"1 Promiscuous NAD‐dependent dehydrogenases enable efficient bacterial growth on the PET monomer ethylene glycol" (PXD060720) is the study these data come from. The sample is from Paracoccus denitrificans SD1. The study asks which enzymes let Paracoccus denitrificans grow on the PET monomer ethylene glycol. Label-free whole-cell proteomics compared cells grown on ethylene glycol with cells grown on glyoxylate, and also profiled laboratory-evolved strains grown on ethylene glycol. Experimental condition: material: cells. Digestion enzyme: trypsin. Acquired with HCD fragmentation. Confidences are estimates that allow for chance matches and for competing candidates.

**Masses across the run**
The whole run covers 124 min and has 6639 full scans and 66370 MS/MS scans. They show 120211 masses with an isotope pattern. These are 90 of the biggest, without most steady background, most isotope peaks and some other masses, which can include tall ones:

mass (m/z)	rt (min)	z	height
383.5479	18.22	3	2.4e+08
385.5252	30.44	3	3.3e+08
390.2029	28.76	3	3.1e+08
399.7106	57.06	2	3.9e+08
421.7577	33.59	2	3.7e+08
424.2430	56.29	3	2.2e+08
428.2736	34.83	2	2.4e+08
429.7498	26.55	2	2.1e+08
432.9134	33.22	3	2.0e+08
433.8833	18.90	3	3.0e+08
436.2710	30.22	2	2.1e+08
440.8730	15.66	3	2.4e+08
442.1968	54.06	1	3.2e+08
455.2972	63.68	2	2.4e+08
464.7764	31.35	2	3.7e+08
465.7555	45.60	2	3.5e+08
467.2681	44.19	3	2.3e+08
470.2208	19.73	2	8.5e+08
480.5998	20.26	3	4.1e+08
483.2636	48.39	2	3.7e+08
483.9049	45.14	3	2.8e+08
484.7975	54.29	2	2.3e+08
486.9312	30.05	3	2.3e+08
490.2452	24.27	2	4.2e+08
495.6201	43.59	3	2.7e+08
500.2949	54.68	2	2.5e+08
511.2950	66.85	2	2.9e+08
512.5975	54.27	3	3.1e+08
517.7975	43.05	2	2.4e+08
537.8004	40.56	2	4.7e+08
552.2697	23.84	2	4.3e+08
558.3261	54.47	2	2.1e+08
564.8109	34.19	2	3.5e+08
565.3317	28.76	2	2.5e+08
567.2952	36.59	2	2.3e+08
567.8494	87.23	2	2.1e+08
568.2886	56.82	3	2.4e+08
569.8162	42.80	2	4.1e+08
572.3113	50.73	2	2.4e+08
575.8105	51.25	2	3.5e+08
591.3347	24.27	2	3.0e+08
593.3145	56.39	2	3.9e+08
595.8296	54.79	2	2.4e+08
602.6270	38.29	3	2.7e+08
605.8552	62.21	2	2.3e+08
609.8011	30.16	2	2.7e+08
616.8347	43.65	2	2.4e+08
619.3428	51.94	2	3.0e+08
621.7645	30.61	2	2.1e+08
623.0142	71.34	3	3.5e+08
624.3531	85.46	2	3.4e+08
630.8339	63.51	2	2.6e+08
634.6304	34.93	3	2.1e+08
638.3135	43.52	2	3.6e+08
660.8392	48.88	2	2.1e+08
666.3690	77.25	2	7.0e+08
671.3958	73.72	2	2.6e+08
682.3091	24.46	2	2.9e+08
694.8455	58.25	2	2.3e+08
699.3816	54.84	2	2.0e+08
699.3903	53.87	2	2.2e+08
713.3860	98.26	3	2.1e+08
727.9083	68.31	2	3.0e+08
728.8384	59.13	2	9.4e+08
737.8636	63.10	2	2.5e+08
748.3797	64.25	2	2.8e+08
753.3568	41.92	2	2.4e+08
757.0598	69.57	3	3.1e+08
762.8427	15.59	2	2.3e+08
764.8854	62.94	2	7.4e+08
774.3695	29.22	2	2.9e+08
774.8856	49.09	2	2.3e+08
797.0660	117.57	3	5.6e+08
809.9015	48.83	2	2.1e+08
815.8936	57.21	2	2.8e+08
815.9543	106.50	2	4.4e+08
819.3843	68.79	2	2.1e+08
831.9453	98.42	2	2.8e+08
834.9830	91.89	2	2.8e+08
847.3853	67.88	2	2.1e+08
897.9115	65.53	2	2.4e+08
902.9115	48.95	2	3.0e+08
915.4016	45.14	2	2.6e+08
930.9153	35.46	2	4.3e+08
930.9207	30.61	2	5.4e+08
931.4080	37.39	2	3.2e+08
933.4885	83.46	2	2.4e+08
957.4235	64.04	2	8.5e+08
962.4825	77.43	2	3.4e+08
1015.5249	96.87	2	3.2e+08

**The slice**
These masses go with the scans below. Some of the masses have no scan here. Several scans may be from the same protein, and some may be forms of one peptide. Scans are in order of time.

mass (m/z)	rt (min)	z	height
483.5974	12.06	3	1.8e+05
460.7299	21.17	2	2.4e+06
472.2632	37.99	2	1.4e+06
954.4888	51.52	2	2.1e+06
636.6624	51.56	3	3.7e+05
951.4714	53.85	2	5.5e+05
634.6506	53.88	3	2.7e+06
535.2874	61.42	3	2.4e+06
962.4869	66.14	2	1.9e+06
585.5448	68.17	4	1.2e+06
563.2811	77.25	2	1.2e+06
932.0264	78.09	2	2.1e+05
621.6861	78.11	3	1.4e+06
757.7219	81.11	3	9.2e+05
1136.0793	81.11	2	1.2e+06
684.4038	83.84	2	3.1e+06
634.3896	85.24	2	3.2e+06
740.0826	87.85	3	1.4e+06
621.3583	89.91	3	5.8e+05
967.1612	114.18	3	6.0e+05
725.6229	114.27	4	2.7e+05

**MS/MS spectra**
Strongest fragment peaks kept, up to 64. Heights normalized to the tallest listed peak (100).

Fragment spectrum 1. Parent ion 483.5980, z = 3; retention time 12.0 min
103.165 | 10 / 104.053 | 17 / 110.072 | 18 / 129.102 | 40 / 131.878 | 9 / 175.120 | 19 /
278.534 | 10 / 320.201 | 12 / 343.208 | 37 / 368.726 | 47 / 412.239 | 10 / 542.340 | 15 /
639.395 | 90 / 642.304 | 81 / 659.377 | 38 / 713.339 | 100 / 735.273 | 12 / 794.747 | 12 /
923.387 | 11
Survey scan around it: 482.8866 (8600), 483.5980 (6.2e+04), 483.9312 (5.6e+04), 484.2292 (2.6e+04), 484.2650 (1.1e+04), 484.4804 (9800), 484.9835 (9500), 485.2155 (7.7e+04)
Annotation: 175.12 (y1 +R); 343.21 (y3 +PA); 542.34 (y5 +AK); 639.40 (y6 +P); 320.20 (y6^2); 368.73 (y7^2 +P); 659.38 (y13^2); 642.30 (b6); 713.34 (b7 +A); 104.05 (immonium M)
Call: MAARPDAPPAKPAR
ID confidence: 0.99
Source protein: Exodeoxyribonuclease 7 large subunit (xseA, A1B9A0)

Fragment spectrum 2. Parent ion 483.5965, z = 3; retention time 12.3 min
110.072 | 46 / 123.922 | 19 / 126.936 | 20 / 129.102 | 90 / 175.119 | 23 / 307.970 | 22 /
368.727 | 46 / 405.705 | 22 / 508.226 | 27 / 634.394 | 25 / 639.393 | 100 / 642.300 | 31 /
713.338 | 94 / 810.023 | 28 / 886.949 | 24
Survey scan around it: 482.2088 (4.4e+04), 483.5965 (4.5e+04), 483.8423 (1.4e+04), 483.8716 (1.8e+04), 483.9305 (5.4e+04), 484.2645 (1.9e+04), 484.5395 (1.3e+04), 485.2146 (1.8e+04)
Same precursor as scan 1 and at about the same time. The peaks in common include scan 1's b6, b7, y1, y6 and y7^2.
Annotation: 175.12 (y1 +R); 639.39 (y6); 368.73 (y7^2 +P); 642.30 (b6); 713.34 (b7 +A); 405.71 (b8^2 +P)
Call: MAARPDAPPAKPAR
ID confidence: 0.90
Source protein: Exodeoxyribonuclease 7 large subunit (xseA, A1B9A0)

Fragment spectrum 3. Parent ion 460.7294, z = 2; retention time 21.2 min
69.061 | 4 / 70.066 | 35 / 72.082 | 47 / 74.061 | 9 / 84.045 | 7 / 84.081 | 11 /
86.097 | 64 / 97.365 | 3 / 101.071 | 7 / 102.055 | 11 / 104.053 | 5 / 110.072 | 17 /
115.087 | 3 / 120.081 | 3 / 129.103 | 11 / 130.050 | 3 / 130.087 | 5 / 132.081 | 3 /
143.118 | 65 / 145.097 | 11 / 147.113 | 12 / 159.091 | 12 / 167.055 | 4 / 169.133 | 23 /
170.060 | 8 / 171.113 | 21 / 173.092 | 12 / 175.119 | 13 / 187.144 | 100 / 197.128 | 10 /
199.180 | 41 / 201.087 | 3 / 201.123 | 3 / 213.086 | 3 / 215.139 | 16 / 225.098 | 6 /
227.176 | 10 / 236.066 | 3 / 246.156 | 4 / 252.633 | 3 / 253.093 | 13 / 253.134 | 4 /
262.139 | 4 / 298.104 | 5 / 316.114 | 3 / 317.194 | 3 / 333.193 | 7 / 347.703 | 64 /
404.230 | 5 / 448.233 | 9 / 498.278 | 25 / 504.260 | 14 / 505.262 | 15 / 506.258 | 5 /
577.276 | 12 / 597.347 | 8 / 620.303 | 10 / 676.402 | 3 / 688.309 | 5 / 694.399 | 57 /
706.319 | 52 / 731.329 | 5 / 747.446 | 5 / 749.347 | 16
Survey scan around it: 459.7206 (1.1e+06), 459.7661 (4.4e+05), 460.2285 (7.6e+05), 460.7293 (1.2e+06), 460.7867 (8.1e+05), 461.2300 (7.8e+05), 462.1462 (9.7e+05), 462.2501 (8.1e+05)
Annotation: 175.12 (y1 +R); 246.16 (y2 +A); 317.19 (y3 +A); 448.23 (y4 +M); 577.28 (y5 +E); 706.32 (y6 +E); 215.14 (b2 +TI); 688.31 (y6-H2O); 197.13 (b2-H2O); 74.06 (a1); 187.14 (a2); 84.05 (immonium E-H2O); 86.10 (immonium L/I); 102.06 (immonium E); 104.05 (immonium M)
Call: TIEEMAAR
ID confidence: 0.99
Source protein: Peptidase U62, modulator of DNA gyrase (Pden_2687, A1B5I0)

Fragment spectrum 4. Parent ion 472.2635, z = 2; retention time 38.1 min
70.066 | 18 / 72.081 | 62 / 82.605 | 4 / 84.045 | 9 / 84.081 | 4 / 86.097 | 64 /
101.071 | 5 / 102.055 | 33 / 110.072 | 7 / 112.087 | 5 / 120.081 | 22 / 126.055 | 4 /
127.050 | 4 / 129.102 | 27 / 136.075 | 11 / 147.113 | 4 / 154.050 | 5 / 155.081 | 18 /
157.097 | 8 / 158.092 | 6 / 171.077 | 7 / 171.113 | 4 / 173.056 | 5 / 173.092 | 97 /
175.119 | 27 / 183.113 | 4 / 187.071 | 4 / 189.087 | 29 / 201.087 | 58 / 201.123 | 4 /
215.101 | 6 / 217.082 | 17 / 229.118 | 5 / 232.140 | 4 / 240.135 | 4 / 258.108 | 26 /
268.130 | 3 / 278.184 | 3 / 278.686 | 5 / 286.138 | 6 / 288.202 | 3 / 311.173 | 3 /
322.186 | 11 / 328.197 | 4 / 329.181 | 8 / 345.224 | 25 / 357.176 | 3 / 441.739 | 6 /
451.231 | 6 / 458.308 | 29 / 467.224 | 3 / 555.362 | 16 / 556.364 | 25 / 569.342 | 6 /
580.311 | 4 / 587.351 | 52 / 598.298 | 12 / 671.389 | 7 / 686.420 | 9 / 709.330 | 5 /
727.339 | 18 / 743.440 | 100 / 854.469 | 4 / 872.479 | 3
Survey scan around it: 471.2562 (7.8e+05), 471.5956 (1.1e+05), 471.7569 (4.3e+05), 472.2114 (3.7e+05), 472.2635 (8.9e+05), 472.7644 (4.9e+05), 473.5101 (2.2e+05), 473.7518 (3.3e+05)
Annotation: 175.12 (y1 +R); 288.20 (y2 +L); 345.22 (y3 +G); 458.31 (y4 +I); 587.35 (y5 +E); 686.42 (y6 +V); 743.44 (y7 +G); 872.48 (y8 +E); 201.09 (b2 +AE); 258.11 (b3 +G); 357.18 (b4 +V); 158.09 (y1-NH3); 328.20 (y3-NH3); 569.34 (y5-H2O); 854.47 (y8-H2O); 173.09 (a2); 329.18 (a4); 129.10 (int(GV-CO)); 157.10 (int(GV)); 171.11 (int(IG)); 187.07 (int(EG)); 201.12 (int(VE-CO)); 229.12 (int(VE)); 268.13 (int(EGV-H2O)); 286.14 (int(EGV)); 72.08 (immonium V); 84.05 (immonium E-H2O); 86.10 (immonium L/I); 102.06 (immonium E); 112.09 (immonium R-NH3)
Call: AEGVEIGLR
ID confidence: 0.99
Source protein: Peptidase U62, modulator of DNA gyrase (Pden_2687, A1B5I0)

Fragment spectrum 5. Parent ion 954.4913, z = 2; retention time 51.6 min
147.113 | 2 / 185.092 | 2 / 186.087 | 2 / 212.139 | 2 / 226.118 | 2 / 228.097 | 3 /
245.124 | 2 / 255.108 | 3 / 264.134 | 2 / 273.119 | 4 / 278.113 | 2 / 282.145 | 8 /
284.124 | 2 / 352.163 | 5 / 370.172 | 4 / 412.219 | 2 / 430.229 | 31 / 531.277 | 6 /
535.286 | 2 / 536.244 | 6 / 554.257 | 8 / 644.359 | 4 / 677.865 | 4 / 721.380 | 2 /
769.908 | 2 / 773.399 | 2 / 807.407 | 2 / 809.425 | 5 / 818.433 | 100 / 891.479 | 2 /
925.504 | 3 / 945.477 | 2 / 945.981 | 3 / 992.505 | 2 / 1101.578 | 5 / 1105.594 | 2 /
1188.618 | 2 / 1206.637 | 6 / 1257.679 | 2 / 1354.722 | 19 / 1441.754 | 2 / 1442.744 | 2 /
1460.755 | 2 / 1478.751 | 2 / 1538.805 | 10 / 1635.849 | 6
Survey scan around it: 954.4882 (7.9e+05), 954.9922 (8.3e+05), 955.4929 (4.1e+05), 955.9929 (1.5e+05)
Annotation: 147.11 (y1 +K); 430.23 (y4 +PGE); 531.28 (y5 +T); 644.36 (y6 +L); 773.40 (y7 +E); 1101.58 (y10 +TNL); 1257.68 (y12 +GV); 1354.72 (y13 +P); 677.87 (y13^2); 1441.75 (y14 +S); 721.38 (y14^2); 1538.81 (y15 +P); 769.91 (y15^2); 1635.85 (y16 +P); 818.43 (y16^2); 186.09 (b3 +GAG); 273.12 (b4 +S); 370.17 (b5 +P); 554.26 (b7 +PS); 807.41 (b10 +PGV); 1478.75 (b16); 412.22 (y4-H2O); 809.43 (y16-H2O^2); 255.11 (b4-H2O); 352.16 (b5-H2O); 536.24 (b7-H2O); 245.12 (a4); 945.48 (precursor-H2O^2); 945.98 (precursor-NH3^2); 185.09 (int(SP)); 264.13 (int(SPP-H2O)); 282.15 (int(SPP)); 284.12 (int(PGE)); 535.29 (int(PPSPGV))
Call: GAGSPPSPGVTNLELTPGEK
ID confidence: 0.99
Source protein: Peptidase U62, modulator of DNA gyrase (Pden_2687, A1B5I0)

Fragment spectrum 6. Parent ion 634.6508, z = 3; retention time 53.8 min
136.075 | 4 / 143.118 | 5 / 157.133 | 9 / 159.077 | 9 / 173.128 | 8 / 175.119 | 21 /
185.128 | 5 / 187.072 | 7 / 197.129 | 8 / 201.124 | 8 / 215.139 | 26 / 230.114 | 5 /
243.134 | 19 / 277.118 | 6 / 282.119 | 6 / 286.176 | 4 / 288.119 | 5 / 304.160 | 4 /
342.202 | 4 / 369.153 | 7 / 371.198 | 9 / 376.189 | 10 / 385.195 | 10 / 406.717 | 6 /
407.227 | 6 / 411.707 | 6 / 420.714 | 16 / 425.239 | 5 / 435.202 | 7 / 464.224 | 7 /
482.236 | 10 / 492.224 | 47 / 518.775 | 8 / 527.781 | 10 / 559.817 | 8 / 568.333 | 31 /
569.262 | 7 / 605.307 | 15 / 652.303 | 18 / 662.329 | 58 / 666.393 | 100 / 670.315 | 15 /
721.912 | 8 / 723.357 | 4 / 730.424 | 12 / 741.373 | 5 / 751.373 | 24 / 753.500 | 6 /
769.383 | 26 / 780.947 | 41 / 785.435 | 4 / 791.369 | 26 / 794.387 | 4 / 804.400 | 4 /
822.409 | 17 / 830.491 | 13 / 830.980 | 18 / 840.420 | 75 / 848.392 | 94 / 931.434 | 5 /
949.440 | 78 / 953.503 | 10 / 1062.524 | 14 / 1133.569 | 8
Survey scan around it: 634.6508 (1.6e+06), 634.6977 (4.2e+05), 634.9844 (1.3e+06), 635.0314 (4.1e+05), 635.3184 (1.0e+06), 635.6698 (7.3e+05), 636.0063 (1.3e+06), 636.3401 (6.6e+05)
Annotation: 175.12 (y1 +R); 304.16 (y2 +E); 435.20 (y3 +M); 492.22 (y4 +G); 605.31 (y5 +L); 662.33 (y6 +G); 791.37 (y7 +E); 848.39 (y8 +G); 949.44 (y9 +T); 1062.52 (y10 +I); 1133.57 (y11 +A); 282.12 (b3 +SGH); 369.15 (b4 +S); 482.24 (b5 +L); 569.26 (b6 +S); 670.32 (b7 +T); 769.38 (b8 +V); 385.20 (b8^2); 840.42 (b9 +A); 420.71 (b9^2); 953.50 (b10 +I); 527.78 (b11^2 +T); 931.43 (y9-H2O); 464.22 (b5-H2O); 652.30 (b7-H2O); 751.37 (b8-H2O); 376.19 (b8-H2O^2); 822.41 (b9-H2O); 411.71 (b9-H2O^2); 518.78 (b11-H2O^2); 157.13 (int(AI-CO)); 159.08 (int(TG)); 173.13 (int(SL-CO)); 185.13 (int(AI)); 187.07 (int(GE)); 197.13 (int(IT-H2O)); 201.12 (int(SL)); 215.14 (int(IT)); 286.18 (int(AIT)); 288.12 (int(TGE))
Call: SGHSLSTVAITGEGLGMER
ID confidence: 0.99
Source protein: Peptidase U62, modulator of DNA gyrase (Pden_2687, A1B5I0)

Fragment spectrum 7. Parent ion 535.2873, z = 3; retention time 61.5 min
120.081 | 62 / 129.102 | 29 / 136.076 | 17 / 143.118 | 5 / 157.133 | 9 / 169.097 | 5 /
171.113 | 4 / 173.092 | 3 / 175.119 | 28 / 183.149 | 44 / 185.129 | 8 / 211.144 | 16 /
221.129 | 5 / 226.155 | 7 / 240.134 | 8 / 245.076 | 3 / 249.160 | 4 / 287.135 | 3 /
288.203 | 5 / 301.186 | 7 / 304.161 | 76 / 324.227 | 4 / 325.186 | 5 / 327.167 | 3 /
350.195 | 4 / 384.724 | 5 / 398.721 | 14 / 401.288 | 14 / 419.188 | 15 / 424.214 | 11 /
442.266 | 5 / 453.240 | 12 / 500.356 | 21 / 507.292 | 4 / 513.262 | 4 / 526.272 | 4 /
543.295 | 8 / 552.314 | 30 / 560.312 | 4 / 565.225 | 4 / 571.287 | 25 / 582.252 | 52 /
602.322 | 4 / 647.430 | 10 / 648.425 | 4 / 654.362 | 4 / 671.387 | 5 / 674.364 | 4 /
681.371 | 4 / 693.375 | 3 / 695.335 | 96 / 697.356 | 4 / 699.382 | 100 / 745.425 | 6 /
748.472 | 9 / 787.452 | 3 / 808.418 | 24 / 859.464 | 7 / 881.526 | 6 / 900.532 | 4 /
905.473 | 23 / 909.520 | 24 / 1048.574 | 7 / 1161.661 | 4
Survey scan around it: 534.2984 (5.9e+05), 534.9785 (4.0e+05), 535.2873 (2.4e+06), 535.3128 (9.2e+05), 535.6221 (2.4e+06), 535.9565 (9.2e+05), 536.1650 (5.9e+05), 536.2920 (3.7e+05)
Annotation: 175.12 (y1 +R); 304.16 (y2 +E); 419.19 (y3 +D); 582.25 (y4 +Y); 695.34 (y5 +L); 808.42 (y6 +I); 905.47 (y7 +P); 453.24 (y7^2); 226.16 (b2 +KP); 552.31 (b6); 699.38 (b7 +F); 350.20 (b7^2); 398.72 (b8^2 +P); 909.52 (b9 +I); 287.14 (y2-NH3); 565.23 (y4-NH3); 681.37 (b7-H2O); 671.39 (a7); 881.53 (a9); 183.15 (int(PI-CO)); 211.14 (int(PI)); 245.08 (int(DE)); 324.23 (int(PIL)); 327.17 (int(PTGA)); 571.29 (int(PPTGAF)); 602.32 (int(PILYD)); 120.08 (immonium F); 136.08 (immonium Y)
Call: KPPTGAFPILYDER
ID confidence: 0.99
Source protein: Peptidase U62, modulator of DNA gyrase (Pden_2687, A1B5I0)
Likely interfering peptide: IAEKLDGQTFVIIR (3+, m/z 534.98): 185.13 (b2); 288.20 (y2); 401.29 (y3); 442.27 (b4); 500.36 (y4); 748.47 (y6); 1048.57 (y9); 1161.66 (y10)

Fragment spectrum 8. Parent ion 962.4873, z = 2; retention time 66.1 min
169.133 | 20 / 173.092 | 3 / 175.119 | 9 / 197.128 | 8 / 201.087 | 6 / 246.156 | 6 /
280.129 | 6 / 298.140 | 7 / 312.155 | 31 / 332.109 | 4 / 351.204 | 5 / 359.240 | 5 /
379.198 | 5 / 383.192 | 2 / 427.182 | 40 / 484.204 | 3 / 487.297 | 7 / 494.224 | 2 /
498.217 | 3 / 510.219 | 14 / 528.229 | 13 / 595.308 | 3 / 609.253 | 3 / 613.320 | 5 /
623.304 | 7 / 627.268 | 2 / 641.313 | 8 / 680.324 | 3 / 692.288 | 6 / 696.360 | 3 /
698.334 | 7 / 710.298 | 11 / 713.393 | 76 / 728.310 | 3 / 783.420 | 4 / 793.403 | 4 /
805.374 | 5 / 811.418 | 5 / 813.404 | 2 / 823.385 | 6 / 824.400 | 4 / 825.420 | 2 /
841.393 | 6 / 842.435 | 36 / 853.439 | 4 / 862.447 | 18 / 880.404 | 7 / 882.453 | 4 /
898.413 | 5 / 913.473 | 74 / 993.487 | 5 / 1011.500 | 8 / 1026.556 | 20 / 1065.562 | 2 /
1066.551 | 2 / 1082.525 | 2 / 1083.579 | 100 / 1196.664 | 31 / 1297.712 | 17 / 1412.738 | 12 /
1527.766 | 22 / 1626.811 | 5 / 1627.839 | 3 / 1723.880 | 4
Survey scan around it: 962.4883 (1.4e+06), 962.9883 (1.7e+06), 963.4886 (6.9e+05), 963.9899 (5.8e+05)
Annotation: 175.12 (y1 +R); 246.16 (y2 +A); 359.24 (y3 +L); 487.30 (y4 +Q); 713.39 (y6 +PE); 842.44 (y7 +E); 913.47 (y8 +A); 1026.56 (y9 +L); 1083.58 (y10 +G); 1196.66 (y11 +L); 1297.71 (y12 +T); 1412.74 (y13 +D); 1527.77 (y14 +D); 1723.88 (y16 +PV); 862.45 (y16^2); 201.09 (b2 +EA); 298.14 (b3 +P); 728.31 (b7); 841.39 (b8 +L); 898.41 (b9 +G); 1011.50 (b10 +L); 696.36 (y6-NH3); 1065.56 (y10-H2O); 1066.55 (y10-NH3); 853.44 (y16-H2O^2); 280.13 (b3-H2O); 379.20 (b4-H2O); 494.22 (b5-H2O); 609.25 (b6-H2O); 710.30 (b7-H2O); 823.39 (b8-H2O); 880.40 (b9-H2O); 993.49 (b10-H2O); 173.09 (a2); 169.13 (int(PV-CO)); 197.13 (int(PV)); 312.16 (int(PVD)); 332.11 (int(DDT)); 383.19 (int(APVD)); 427.18 (int(PVDD)); 484.20 (int(EPEQ)); 528.23 (int(PVDDT)); 641.31 (int(PVDDTL))
Call: EAPVDDTLGLAEPEQLAR
ID confidence: 0.99
Source protein: Peptidase U62, modulator of DNA gyrase (Pden_2687, A1B5I0)

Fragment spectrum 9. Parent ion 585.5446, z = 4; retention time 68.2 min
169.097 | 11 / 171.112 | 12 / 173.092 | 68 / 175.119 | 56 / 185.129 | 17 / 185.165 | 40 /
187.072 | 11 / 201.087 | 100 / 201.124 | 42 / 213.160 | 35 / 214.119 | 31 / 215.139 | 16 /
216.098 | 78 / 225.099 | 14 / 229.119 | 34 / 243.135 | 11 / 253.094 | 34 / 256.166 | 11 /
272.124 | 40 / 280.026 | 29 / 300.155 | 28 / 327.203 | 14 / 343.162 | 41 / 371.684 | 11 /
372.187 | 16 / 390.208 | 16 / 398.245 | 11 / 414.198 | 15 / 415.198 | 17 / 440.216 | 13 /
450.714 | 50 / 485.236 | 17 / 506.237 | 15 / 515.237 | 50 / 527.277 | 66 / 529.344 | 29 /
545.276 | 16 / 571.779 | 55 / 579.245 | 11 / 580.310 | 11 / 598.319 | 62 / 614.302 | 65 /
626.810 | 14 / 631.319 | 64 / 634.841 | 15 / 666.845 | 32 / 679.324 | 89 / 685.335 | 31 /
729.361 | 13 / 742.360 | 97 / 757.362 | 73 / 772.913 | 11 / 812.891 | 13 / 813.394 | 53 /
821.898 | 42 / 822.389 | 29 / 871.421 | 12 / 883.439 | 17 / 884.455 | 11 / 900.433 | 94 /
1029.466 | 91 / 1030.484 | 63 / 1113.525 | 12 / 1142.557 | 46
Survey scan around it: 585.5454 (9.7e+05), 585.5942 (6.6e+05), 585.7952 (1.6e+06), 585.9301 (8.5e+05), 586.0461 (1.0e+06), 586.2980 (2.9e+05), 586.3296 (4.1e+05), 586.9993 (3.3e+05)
Annotation: 175.12 (y1 +R); 390.21 (y3 +SQ); 614.30 (y5 +SH); 685.34 (y6 +A); 229.12 (y6^3); 742.36 (y7 +G); 371.68 (y7^2); 813.39 (y8 +A); 900.43 (y9 +S); 450.71 (y9^2); 1029.47 (y10 +E); 515.24 (y10^2); 1142.56 (y11 +I); 571.78 (y11^2); 679.32 (y13^2 +SQ); 757.36 (y15^2 +GV); 821.90 (y16^2 +E); 871.42 (y17^2 +V); 201.09 (b2 +AE); 272.12 (b3 +A); 343.16 (b4 +A); 414.20 (b5 +A); 527.28 (b6 +L); 598.32 (b7 +A); 883.44 (b10 +VEG); 506.24 (y10-H2O^2); 626.81 (y12-H2O^2); 812.89 (y16-H2O^2); 580.31 (b7-H2O); 173.09 (a2); 171.11 (int(AV)); 185.13 (int(AL)); 187.07 (int(EG)); 214.12 (int(AAA)); 215.14 (int(IE-CO)); 216.10 (int(SQ)); 225.10 (int(SH)); 243.14 (int(IE)); 256.17 (int(AAL)); 300.16 (int(AVE)); 327.20 (int(AAAL)); 372.19 (int(GVSQ))
Call: AEAAALAVEGVSQIESAGASHSQR
ID confidence: 0.99
Source protein: Peptidase U62, modulator of DNA gyrase (Pden_2687, A1B5I0)

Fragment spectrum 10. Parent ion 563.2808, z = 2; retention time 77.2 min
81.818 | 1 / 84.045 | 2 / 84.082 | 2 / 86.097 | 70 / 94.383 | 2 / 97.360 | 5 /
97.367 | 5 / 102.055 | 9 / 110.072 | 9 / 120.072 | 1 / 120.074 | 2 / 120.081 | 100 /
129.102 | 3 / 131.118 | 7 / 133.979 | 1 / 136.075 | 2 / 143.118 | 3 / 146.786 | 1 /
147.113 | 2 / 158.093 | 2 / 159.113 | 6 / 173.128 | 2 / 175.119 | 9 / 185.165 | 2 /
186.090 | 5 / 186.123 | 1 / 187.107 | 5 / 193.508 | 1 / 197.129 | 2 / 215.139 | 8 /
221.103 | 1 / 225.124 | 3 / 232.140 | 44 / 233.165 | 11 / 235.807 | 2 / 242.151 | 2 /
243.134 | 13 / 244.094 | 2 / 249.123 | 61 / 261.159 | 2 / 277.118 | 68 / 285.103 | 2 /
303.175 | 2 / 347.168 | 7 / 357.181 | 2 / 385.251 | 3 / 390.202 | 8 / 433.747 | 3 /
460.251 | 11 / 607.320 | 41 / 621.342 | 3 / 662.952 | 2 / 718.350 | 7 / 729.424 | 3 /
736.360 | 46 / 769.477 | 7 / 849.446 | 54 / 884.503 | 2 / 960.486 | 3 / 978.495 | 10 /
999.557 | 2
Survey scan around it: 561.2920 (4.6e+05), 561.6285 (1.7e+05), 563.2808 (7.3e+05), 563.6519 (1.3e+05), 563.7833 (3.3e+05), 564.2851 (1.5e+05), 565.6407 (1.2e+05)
Annotation: 175.12 (y1 +R); 232.14 (y2 +G); 347.17 (y3 +D); 460.25 (y4 +L); 607.32 (y5 +F); 736.36 (y6 +E); 849.45 (y7 +I); 978.50 (y8 +E); 277.12 (b2 +FE); 390.20 (b3 +I); 158.09 (y1-NH3); 718.35 (y6-H2O); 960.49 (y8-H2O); 249.12 (a2); 215.14 (int(EI-CO)); 225.12 (int(EI-H2O)); 233.17 (int(FL-CO)); 243.13 (int(EI)); 261.16 (int(FL)); 84.05 (immonium E-H2O); 86.10 (immonium L/I); 102.06 (immonium E); 120.08 (immonium F)
Call: FEIEFLDGR
ID confidence: 0.99
Source protein: Exodeoxyribonuclease 7 large subunit (xseA, A1B9A0)

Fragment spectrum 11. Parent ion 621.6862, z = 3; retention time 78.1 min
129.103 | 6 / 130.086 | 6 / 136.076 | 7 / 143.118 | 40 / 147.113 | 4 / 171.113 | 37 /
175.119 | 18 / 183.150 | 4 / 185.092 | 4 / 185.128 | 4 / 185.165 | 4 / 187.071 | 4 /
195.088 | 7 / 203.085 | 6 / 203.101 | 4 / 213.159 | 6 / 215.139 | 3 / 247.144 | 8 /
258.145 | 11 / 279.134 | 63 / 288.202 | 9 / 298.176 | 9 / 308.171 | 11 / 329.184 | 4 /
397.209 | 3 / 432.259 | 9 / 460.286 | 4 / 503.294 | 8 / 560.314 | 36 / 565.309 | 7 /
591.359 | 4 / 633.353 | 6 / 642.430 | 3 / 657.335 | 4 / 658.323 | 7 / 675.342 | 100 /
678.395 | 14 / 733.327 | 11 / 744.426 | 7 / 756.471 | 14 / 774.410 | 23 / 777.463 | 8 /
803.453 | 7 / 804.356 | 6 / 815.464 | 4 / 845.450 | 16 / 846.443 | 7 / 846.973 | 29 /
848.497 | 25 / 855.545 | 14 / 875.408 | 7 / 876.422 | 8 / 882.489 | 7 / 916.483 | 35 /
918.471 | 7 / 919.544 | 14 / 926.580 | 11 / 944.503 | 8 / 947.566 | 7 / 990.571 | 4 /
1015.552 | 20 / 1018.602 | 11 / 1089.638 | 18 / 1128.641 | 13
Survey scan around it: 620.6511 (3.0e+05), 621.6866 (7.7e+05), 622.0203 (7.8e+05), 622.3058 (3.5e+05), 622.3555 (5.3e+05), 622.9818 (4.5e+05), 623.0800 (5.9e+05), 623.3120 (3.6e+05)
Annotation: 175.12 (y1 +R); 432.26 (y4 +SVA); 503.29 (y5 +A); 560.31 (y6 +G); 675.34 (y7 +N[+0.9840]); 774.41 (y8 +V); 845.45 (y9 +A); 916.48 (y10 +A); 1015.55 (y11 +V); 1128.64 (y12 +L); 633.35 (y13^2 +H); 803.45 (y17^2); 846.97 (y18^2 +S); 882.49 (y19^2 +A); 171.11 (b2 +VA); 258.15 (b3 +S); 848.50 (b9); 947.57 (b10 +V); 1018.60 (b11 +A); 1089.64 (b12 +A); 657.34 (y7-H2O); 658.32 (y7-NH3); 143.12 (a2); 185.17 (int(LV-CO)); 195.09 (int(GH)); 213.16 (int(LV)); 308.17 (int(IGH)); 329.18 (int(ASGL))
Call: VASGLIGHLVAAVN[+0.9840]GASVAR
ID confidence: 0.99
Source protein: Peptidase U62, modulator of DNA gyrase (Pden_2687, A1B5I0)

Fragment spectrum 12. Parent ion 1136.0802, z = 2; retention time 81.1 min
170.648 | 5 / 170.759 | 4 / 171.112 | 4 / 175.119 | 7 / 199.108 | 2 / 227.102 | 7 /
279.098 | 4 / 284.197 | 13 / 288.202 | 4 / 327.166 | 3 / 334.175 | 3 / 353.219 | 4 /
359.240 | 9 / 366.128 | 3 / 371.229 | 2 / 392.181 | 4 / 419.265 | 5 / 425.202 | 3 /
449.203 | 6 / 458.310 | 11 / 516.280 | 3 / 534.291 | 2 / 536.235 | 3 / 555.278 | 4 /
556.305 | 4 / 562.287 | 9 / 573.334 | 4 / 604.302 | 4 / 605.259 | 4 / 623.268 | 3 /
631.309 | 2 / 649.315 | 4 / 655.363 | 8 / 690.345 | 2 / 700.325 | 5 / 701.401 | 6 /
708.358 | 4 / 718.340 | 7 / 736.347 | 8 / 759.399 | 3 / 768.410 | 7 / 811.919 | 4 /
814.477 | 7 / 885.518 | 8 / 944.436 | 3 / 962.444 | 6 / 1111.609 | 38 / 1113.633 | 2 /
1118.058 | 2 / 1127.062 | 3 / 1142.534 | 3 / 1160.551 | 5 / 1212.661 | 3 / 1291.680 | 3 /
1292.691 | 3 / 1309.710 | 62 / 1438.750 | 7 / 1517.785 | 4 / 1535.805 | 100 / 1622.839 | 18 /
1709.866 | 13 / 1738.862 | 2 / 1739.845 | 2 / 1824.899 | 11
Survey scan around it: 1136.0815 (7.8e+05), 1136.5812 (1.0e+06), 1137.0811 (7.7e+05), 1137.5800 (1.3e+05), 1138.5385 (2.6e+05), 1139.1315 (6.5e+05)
Annotation: 175.12 (y1 +R); 288.20 (y2 +L); 359.24 (y3 +A); 458.31 (y4 +V); 573.33 (y5 +D); 701.40 (y6 +Q); 814.48 (y7 +L); 885.52 (y8 +A); 1111.61 (y10 +PE); 556.31 (y10^2); 1212.66 (y11 +T); 1309.71 (y12 +P); 655.36 (y12^2); 1438.75 (y13 +E); 1535.81 (y14 +P); 768.41 (y14^2); 1622.84 (y15 +S); 811.92 (y15^2); 1709.87 (y16 +S); 1824.90 (y17 +D); 171.11 (b2 +LG); 284.20 (b3 +L); 562.29 (b5 +YD); 649.32 (b6 +S); 736.35 (b7 +S); 962.44 (b9 +PE); 1160.55 (b11 +PT); 1292.69 (y12-NH3); 1517.79 (y14-H2O); 759.40 (y14-H2O^2); 631.31 (b6-H2O); 718.34 (b7-H2O); 944.44 (b9-H2O); 1142.53 (b11-H2O); 534.29 (a5); 708.36 (a7); 1127.06 (precursor-H2O^2); 199.11 (int(PT)); 227.10 (int(PE)); 279.10 (int(YD)); 334.18 (int(GLY)); 366.13 (int(YDS)); 392.18 (int(LYD)); 425.20 (int(PEPT)); 449.20 (int(GLYD))
Call: LGLYDSSPEPTPEALQDVALR
ID confidence: 0.99
Source protein: Peptidase U62, modulator of DNA gyrase (Pden_2687, A1B5I0)

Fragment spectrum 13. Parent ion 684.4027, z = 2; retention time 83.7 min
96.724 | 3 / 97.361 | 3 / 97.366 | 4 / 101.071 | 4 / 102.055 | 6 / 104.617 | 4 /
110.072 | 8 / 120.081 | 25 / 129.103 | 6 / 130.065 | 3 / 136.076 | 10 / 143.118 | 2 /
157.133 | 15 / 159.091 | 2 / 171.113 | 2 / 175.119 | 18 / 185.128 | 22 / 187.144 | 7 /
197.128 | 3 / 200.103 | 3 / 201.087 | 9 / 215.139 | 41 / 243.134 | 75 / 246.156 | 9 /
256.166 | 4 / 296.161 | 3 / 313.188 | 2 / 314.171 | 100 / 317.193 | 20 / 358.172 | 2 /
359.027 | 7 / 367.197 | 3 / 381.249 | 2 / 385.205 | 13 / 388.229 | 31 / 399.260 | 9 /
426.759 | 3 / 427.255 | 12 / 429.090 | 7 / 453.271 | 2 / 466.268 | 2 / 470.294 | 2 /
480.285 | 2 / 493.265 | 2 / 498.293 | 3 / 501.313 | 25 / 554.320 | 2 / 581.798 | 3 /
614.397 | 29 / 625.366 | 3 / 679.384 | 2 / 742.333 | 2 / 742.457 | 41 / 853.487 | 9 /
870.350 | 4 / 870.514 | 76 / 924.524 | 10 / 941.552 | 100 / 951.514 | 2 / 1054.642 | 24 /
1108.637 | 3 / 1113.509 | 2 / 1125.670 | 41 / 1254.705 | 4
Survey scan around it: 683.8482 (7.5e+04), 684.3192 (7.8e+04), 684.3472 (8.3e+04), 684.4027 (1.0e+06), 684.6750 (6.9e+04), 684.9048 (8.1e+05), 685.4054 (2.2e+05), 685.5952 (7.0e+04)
Annotation: 175.12 (y1 +R); 246.16 (y2 +A); 317.19 (y3 +A); 388.23 (y4 +A); 501.31 (y5 +L); 614.40 (y6 +L); 742.46 (y7 +Q); 870.51 (y8 +Q); 941.55 (y9 +A); 1054.64 (y10 +L); 1125.67 (y11 +A); 1254.71 (y12 +E); 243.13 (b2 +LE); 314.17 (b3 +A); 427.26 (b4 +L); 498.29 (b5 +A); 853.49 (y8-NH3); 924.52 (y9-NH3); 1108.64 (y11-NH3); 296.16 (b3-H2O); 480.29 (b5-H2O); 215.14 (a2); 399.26 (a4); 470.29 (a5); 157.13 (int(AL-CO)); 185.13 (int(AL)); 200.10 (int(AQ)); 201.09 (int(EA)); 256.17 (int(ALA)); 313.19 (int(LAQ)); 385.21 (int(EALA)); 101.07 (immonium Q); 102.06 (immonium E)
Call: LEALAQQLLAAAR
ID confidence: 0.99
Source protein: Peptidase U62, modulator of DNA gyrase (Pden_2687, A1B5I0)

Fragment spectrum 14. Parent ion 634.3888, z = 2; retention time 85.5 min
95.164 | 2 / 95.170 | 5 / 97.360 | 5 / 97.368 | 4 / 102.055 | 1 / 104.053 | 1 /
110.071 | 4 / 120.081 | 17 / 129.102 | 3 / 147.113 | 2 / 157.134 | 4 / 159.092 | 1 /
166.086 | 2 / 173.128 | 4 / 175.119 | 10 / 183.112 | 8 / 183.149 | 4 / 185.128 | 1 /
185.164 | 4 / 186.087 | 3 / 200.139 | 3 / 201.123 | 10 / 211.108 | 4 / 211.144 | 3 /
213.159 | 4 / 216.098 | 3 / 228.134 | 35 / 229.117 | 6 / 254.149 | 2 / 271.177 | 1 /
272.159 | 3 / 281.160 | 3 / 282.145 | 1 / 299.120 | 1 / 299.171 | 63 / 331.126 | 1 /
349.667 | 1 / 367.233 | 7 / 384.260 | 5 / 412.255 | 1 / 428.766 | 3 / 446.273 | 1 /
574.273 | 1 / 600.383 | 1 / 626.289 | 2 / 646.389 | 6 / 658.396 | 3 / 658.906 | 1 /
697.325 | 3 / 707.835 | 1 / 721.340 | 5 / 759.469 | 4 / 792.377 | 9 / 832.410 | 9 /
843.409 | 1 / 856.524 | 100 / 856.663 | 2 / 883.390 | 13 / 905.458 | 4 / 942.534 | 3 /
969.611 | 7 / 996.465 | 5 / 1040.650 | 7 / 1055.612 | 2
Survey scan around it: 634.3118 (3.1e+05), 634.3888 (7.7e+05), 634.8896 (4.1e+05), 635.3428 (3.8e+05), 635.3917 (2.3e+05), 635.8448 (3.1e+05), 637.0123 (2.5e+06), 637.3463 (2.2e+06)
Annotation: 175.12 (y1 +R); 446.27 (y4 +SAL); 646.39 (y6 +SL); 759.47 (y7 +L); 856.52 (y8 +P); 428.77 (y8^2); 969.61 (y9 +L); 1040.65 (y10 +A); 228.13 (b2 +LN); 299.17 (b3 +A); 412.26 (b4 +L); 211.11 (b2-NH3); 281.16 (b3-H2O); 282.15 (b3-NH3); 200.14 (a2); 271.18 (a3); 384.26 (a4); 157.13 (int(AL-CO)); 173.13 (int(LS-CO)); 183.11 (int(LS-H2O)); 183.15 (int(LP-CO)); 185.13 (int(AL)); 186.09 (int(NA)); 201.12 (int(LS)); 211.14 (int(LP)); 254.15 (int(LSA-H2O)); 272.16 (int(LSA))
Call: LNALPLSLSALR
ID confidence: 0.99
Source protein: Exodeoxyribonuclease 7 large subunit (xseA, A1B9A0)
Likely interfering peptide: ARPDADAADLLAFFHDR (3+, m/z 634.31): 574.27 (y4); 626.29 (b6); 697.33 (b7); 721.34 (y5); 792.38 (y6); 883.39 (b9); 905.46 (y7)

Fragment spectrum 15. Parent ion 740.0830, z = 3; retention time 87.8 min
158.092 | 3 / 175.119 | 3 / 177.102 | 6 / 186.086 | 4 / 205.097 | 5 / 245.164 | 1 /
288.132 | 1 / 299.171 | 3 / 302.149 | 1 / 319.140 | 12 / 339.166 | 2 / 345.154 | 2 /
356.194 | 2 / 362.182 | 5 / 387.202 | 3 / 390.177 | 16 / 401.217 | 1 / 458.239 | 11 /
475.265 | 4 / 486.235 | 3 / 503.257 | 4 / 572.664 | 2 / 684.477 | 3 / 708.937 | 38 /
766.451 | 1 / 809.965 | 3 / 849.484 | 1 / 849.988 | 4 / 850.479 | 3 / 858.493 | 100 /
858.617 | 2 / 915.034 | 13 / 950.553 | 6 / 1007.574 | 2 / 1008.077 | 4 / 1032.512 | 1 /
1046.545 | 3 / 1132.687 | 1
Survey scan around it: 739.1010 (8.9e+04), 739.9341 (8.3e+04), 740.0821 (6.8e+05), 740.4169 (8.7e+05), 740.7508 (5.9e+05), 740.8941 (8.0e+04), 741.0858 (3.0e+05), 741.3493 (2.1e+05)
Annotation: 175.12 (y1 +R); 684.48 (y6); 708.94 (y13^2); 766.45 (y14^2 +D); 809.97 (y15^2 +S); 858.49 (y16^2 +P); 915.03 (y17^2 +L); 950.55 (y18^2 +A); 1007.57 (y19^2 +N); 205.10 (b2 +GF); 319.14 (b3 +N); 390.18 (b4 +A); 503.26 (b5 +L); 158.09 (y1-NH3); 1132.69 (y10-NH3); 849.48 (y16-H2O^2); 486.24 (b5-NH3); 177.10 (a2); 362.18 (a4); 475.27 (a5); 186.09 (int(NA)); 299.17 (int(NAL)); 1008.08 (y19^2 iso1)
Call: GFNALPSDGPLPRPDLIIVAR
ID confidence: 0.90
Source protein: Exodeoxyribonuclease 7 large subunit (xseA, A1B9A0)

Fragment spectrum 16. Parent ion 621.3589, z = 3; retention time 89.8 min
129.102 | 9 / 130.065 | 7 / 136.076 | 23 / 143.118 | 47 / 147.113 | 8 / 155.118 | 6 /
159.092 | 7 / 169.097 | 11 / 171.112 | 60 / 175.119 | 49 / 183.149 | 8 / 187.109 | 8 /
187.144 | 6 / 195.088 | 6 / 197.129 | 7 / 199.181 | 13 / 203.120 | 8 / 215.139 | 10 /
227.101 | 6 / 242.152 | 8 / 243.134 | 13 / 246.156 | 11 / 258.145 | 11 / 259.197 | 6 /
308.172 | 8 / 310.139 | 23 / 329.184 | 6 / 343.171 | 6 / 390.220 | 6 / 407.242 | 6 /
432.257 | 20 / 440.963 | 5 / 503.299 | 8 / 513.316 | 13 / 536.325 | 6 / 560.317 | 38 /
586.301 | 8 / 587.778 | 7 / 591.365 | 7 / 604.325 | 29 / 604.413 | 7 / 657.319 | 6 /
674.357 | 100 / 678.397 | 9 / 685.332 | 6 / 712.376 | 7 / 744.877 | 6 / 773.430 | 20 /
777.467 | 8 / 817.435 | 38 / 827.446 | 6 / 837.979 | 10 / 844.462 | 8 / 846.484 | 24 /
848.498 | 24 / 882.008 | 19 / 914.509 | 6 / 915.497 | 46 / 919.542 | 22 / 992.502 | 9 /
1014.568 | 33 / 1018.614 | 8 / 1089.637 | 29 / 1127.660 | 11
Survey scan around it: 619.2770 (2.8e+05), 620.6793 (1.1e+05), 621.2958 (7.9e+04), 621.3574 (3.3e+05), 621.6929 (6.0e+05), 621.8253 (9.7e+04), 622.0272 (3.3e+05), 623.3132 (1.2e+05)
Compared with scan 11, this peptide measures about 0.98 Da lighter. Recurring here: that scan's b3, b9, b11, b12, y1, y4, y5 and y6. Moved by the same mass: that scan's y7 to 674.36, y8 to 773.43, y9 to 844.46, y10 to 915.50, y11 to 1014.57.
Annotation: 175.12 (y1 +R); 246.16 (y2 +A); 432.26 (y4 +SV); 503.30 (y5 +A); 560.32 (y6 +G); 674.36 (y7 +N); 773.43 (y8 +V); 844.46 (y9 +A); 915.50 (y10 +A); 1014.57 (y11 +V); 1127.66 (y12 +L); 846.48 (y18^2); 882.01 (y19^2 +A); 171.11 (b2 +VA); 258.15 (b3 +S); 848.50 (b9); 1018.61 (b11 +VA); 1089.64 (b12 +A); 827.45 (y9-NH3); 837.98 (y18-NH3^2); 536.33 (b12-H2O^2); 143.12 (a2); 169.10 (int(SV-H2O)); 187.11 (int(SV)); 195.09 (int(GH)); 242.15 (int(VAA)); 308.17 (int(IGH)); 329.18 (int(ASGL)); 407.24 (int(GHLV))
Call: VASGLIGHLVAAVNGASVAR
ID confidence: 0.99
Source protein: Peptidase U62, modulator of DNA gyrase (Pden_2687, A1B5I0)

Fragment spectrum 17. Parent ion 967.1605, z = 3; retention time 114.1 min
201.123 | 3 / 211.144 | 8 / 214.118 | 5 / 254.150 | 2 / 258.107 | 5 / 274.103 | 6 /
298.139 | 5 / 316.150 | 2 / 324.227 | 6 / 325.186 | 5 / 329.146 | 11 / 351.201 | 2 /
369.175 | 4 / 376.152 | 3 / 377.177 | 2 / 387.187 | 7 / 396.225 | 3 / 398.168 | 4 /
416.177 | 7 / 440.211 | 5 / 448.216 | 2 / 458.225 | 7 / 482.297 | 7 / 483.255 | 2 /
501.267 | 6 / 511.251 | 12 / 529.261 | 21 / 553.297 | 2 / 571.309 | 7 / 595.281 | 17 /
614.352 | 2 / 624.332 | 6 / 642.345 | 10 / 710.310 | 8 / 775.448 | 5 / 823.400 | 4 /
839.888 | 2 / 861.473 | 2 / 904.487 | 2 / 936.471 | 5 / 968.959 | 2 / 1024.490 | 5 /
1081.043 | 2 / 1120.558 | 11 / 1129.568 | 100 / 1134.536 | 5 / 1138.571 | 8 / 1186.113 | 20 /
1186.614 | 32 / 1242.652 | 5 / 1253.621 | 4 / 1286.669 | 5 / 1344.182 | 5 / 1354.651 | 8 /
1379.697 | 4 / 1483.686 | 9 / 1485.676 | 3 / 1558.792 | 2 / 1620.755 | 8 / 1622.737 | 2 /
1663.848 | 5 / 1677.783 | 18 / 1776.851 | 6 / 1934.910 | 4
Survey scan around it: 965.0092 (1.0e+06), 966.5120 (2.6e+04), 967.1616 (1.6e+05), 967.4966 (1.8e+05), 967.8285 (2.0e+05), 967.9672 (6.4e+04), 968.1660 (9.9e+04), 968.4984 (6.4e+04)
Annotation: 377.18 (y3 +SDR); 448.22 (y4 +A); 595.28 (y5 +F); 710.31 (y6 +D); 823.40 (y7 +I); 936.47 (y8 +L); 1138.57 (y10 +TT); 1354.65 (y12 +TD); 1483.69 (y13 +E); 1620.76 (y14 +H); 1677.78 (y15 +G); 1776.85 (y16 +V); 1934.91 (y18 +SA); 1024.49 (y19^2 +I); 1081.04 (y20^2 +L); 1129.57 (y21^2 +P); 1186.11 (y22^2 +I); 1242.65 (y23^2 +L); 214.12 (b3 +AAA); 329.15 (b4 +D); 416.18 (b5 +S); 529.26 (b6 +L); 642.35 (b7 +I); 1120.56 (y10-H2O); 398.17 (b5-H2O); 511.25 (b6-H2O); 624.33 (b7-H2O); 501.27 (a6); 614.35 (a7); 201.12 (int(SL)); 211.14 (int(IP)); 258.11 (int(AAD)); 274.10 (int(ADS)); 298.14 (int(DSL-H2O)); 316.15 (int(DSL)); 324.23 (int(LIP)); 387.19 (int(ADSL)); 482.30 (int(PLISA)); 1186.61 (y22^2 iso1)
Call: AAADSLIPLISAVGHETDTTLIDFASDR
ID confidence: 0.99
Source protein: Exodeoxyribonuclease 7 large subunit (xseA, A1B9A0)

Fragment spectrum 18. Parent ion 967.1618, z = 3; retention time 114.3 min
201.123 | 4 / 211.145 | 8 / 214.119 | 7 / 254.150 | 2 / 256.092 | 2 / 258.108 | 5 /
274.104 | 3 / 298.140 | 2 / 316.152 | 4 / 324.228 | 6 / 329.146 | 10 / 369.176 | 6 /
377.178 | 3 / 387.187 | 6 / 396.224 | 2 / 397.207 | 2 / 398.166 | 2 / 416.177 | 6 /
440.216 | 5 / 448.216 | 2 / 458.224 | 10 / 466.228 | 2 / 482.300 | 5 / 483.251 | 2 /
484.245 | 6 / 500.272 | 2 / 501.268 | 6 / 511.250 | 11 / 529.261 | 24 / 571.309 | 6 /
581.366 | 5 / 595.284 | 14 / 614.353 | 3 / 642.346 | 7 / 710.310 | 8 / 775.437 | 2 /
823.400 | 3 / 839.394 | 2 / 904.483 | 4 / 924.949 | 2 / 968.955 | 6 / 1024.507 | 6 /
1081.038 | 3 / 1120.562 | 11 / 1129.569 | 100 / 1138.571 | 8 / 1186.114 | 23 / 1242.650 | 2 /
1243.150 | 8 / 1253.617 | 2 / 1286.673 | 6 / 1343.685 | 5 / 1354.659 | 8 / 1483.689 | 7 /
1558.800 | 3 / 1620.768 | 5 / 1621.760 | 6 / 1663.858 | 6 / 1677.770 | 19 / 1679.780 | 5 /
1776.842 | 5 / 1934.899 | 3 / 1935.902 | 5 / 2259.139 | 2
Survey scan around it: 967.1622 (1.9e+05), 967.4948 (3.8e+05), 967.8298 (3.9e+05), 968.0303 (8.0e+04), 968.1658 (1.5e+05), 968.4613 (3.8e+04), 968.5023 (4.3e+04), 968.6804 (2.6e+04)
The same precursor as scan 17 and at about the same time. The peaks in common include scan 17's y15, y16, y18, y19^2, y20^2, y21^2, y22^2 and y23^2.
Annotation: 377.18 (y3 +SDR); 448.22 (y4 +A); 595.28 (y5 +F); 710.31 (y6 +D); 823.40 (y7 +I); 1138.57 (y10 +TTL); 1253.62 (y11 +D); 1354.66 (y12 +T); 1483.69 (y13 +E); 1620.77 (y14 +H); 1677.77 (y15 +G); 839.39 (y15^2); 1776.84 (y16 +V); 1934.90 (y18 +SA); 1024.51 (y19^2 +I); 1081.04 (y20^2 +L); 1129.57 (y21^2 +P); 1186.11 (y22^2 +I); 1242.65 (y23^2 +L); 1343.69 (y25^2 +DS); 214.12 (b3 +AAA); 329.15 (b4 +D); 416.18 (b5 +S); 529.26 (b6 +L); 642.35 (b7 +I); 1120.56 (y10-H2O); 398.17 (b5-H2O); 511.25 (b6-H2O); 501.27 (a6); 614.35 (a7); 201.12 (int(SL)); 211.15 (int(IP)); 256.09 (int(ADS-H2O)); 258.11 (int(AAD)); 274.10 (int(ADS)); 298.14 (int(DSL-H2O)); 316.15 (int(DSL)); 324.23 (int(LIP)); 387.19 (int(ADSL)); 482.30 (int(PLISA)); 581.37 (int(PLISAV)); 1621.76 (y14 iso1); 1935.90 (y18 iso1)
Call: AAADSLIPLISAVGHETDTTLIDFASDR
ID confidence: 0.99
Source protein: Exodeoxyribonuclease 7 large subunit (xseA, A1B9A0)

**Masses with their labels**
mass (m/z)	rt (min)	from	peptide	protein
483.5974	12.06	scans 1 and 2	MAARPDAPPAKPAR	xseA
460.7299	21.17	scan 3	TIEEMAAR	Peptidase U62, modulator of DNA gyrase (A1B5I0)
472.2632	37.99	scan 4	AEGVEIGLR	Peptidase U62, modulator of DNA gyrase (A1B5I0)
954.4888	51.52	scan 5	GAGSPPSPGVTNLELTPGEK	Peptidase U62, modulator of DNA gyrase (A1B5I0)
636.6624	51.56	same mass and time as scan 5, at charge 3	GAGSPPSPGVTNLELTPGEK	Peptidase U62, modulator of DNA gyrase (A1B5I0)
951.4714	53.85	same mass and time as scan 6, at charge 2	SGHSLSTVAITGEGLGMER	Peptidase U62, modulator of DNA gyrase (A1B5I0)
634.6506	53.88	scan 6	SGHSLSTVAITGEGLGMER	Peptidase U62, modulator of DNA gyrase (A1B5I0)
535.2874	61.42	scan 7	KPPTGAFPILYDER	Peptidase U62, modulator of DNA gyrase (A1B5I0)
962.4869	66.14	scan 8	EAPVDDTLGLAEPEQLAR	Peptidase U62, modulator of DNA gyrase (A1B5I0)
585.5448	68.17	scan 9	AEAAALAVEGVSQIESAGASHSQR	Peptidase U62, modulator of DNA gyrase (A1B5I0)
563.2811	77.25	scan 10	FEIEFLDGR	xseA
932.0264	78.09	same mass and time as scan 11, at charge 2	VASGLIGHLVAAVN[+0.9840]GASVAR	Peptidase U62, modulator of DNA gyrase (A1B5I0)
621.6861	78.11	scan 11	VASGLIGHLVAAVN[+0.9840]GASVAR	Peptidase U62, modulator of DNA gyrase (A1B5I0)
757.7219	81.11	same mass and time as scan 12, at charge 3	LGLYDSSPEPTPEALQDVALR	Peptidase U62, modulator of DNA gyrase (A1B5I0)
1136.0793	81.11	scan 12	LGLYDSSPEPTPEALQDVALR	Peptidase U62, modulator of DNA gyrase (A1B5I0)
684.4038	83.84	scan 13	LEALAQQLLAAAR	Peptidase U62, modulator of DNA gyrase (A1B5I0)
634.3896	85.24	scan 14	LNALPLSLSALR	xseA
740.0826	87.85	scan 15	GFNALPSDGPLPRPDLIIVAR	xseA
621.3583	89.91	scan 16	VASGLIGHLVAAVNGASVAR	Peptidase U62, modulator of DNA gyrase (A1B5I0)
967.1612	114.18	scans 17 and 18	AAADSLIPLISAVGHETDTTLIDFASDR	xseA
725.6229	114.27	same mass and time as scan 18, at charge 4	AAADSLIPLISAVGHETDTTLIDFASDR	xseA

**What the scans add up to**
- Scans 1, 2, 10, 14, 15, 17 and 18: 5 peptides of Exodeoxyribonuclease 7 large subunit (xseA, A1B9A0). These scans cover residues 195-215, 234-261, 349-360 and 485-507 of its 519 residues.
- Scans 3, 4, 5, 6, 7, 8, 9, 11, 12, 13 and 16: 10 peptides of Peptidase U62, modulator of DNA gyrase (Pden_2687, A1B5I0). These scans cover residues 7-19, 51-59, 78-85, 92-109, 116-160, 177-195, 230-263 and 340-359 of its 450 residues.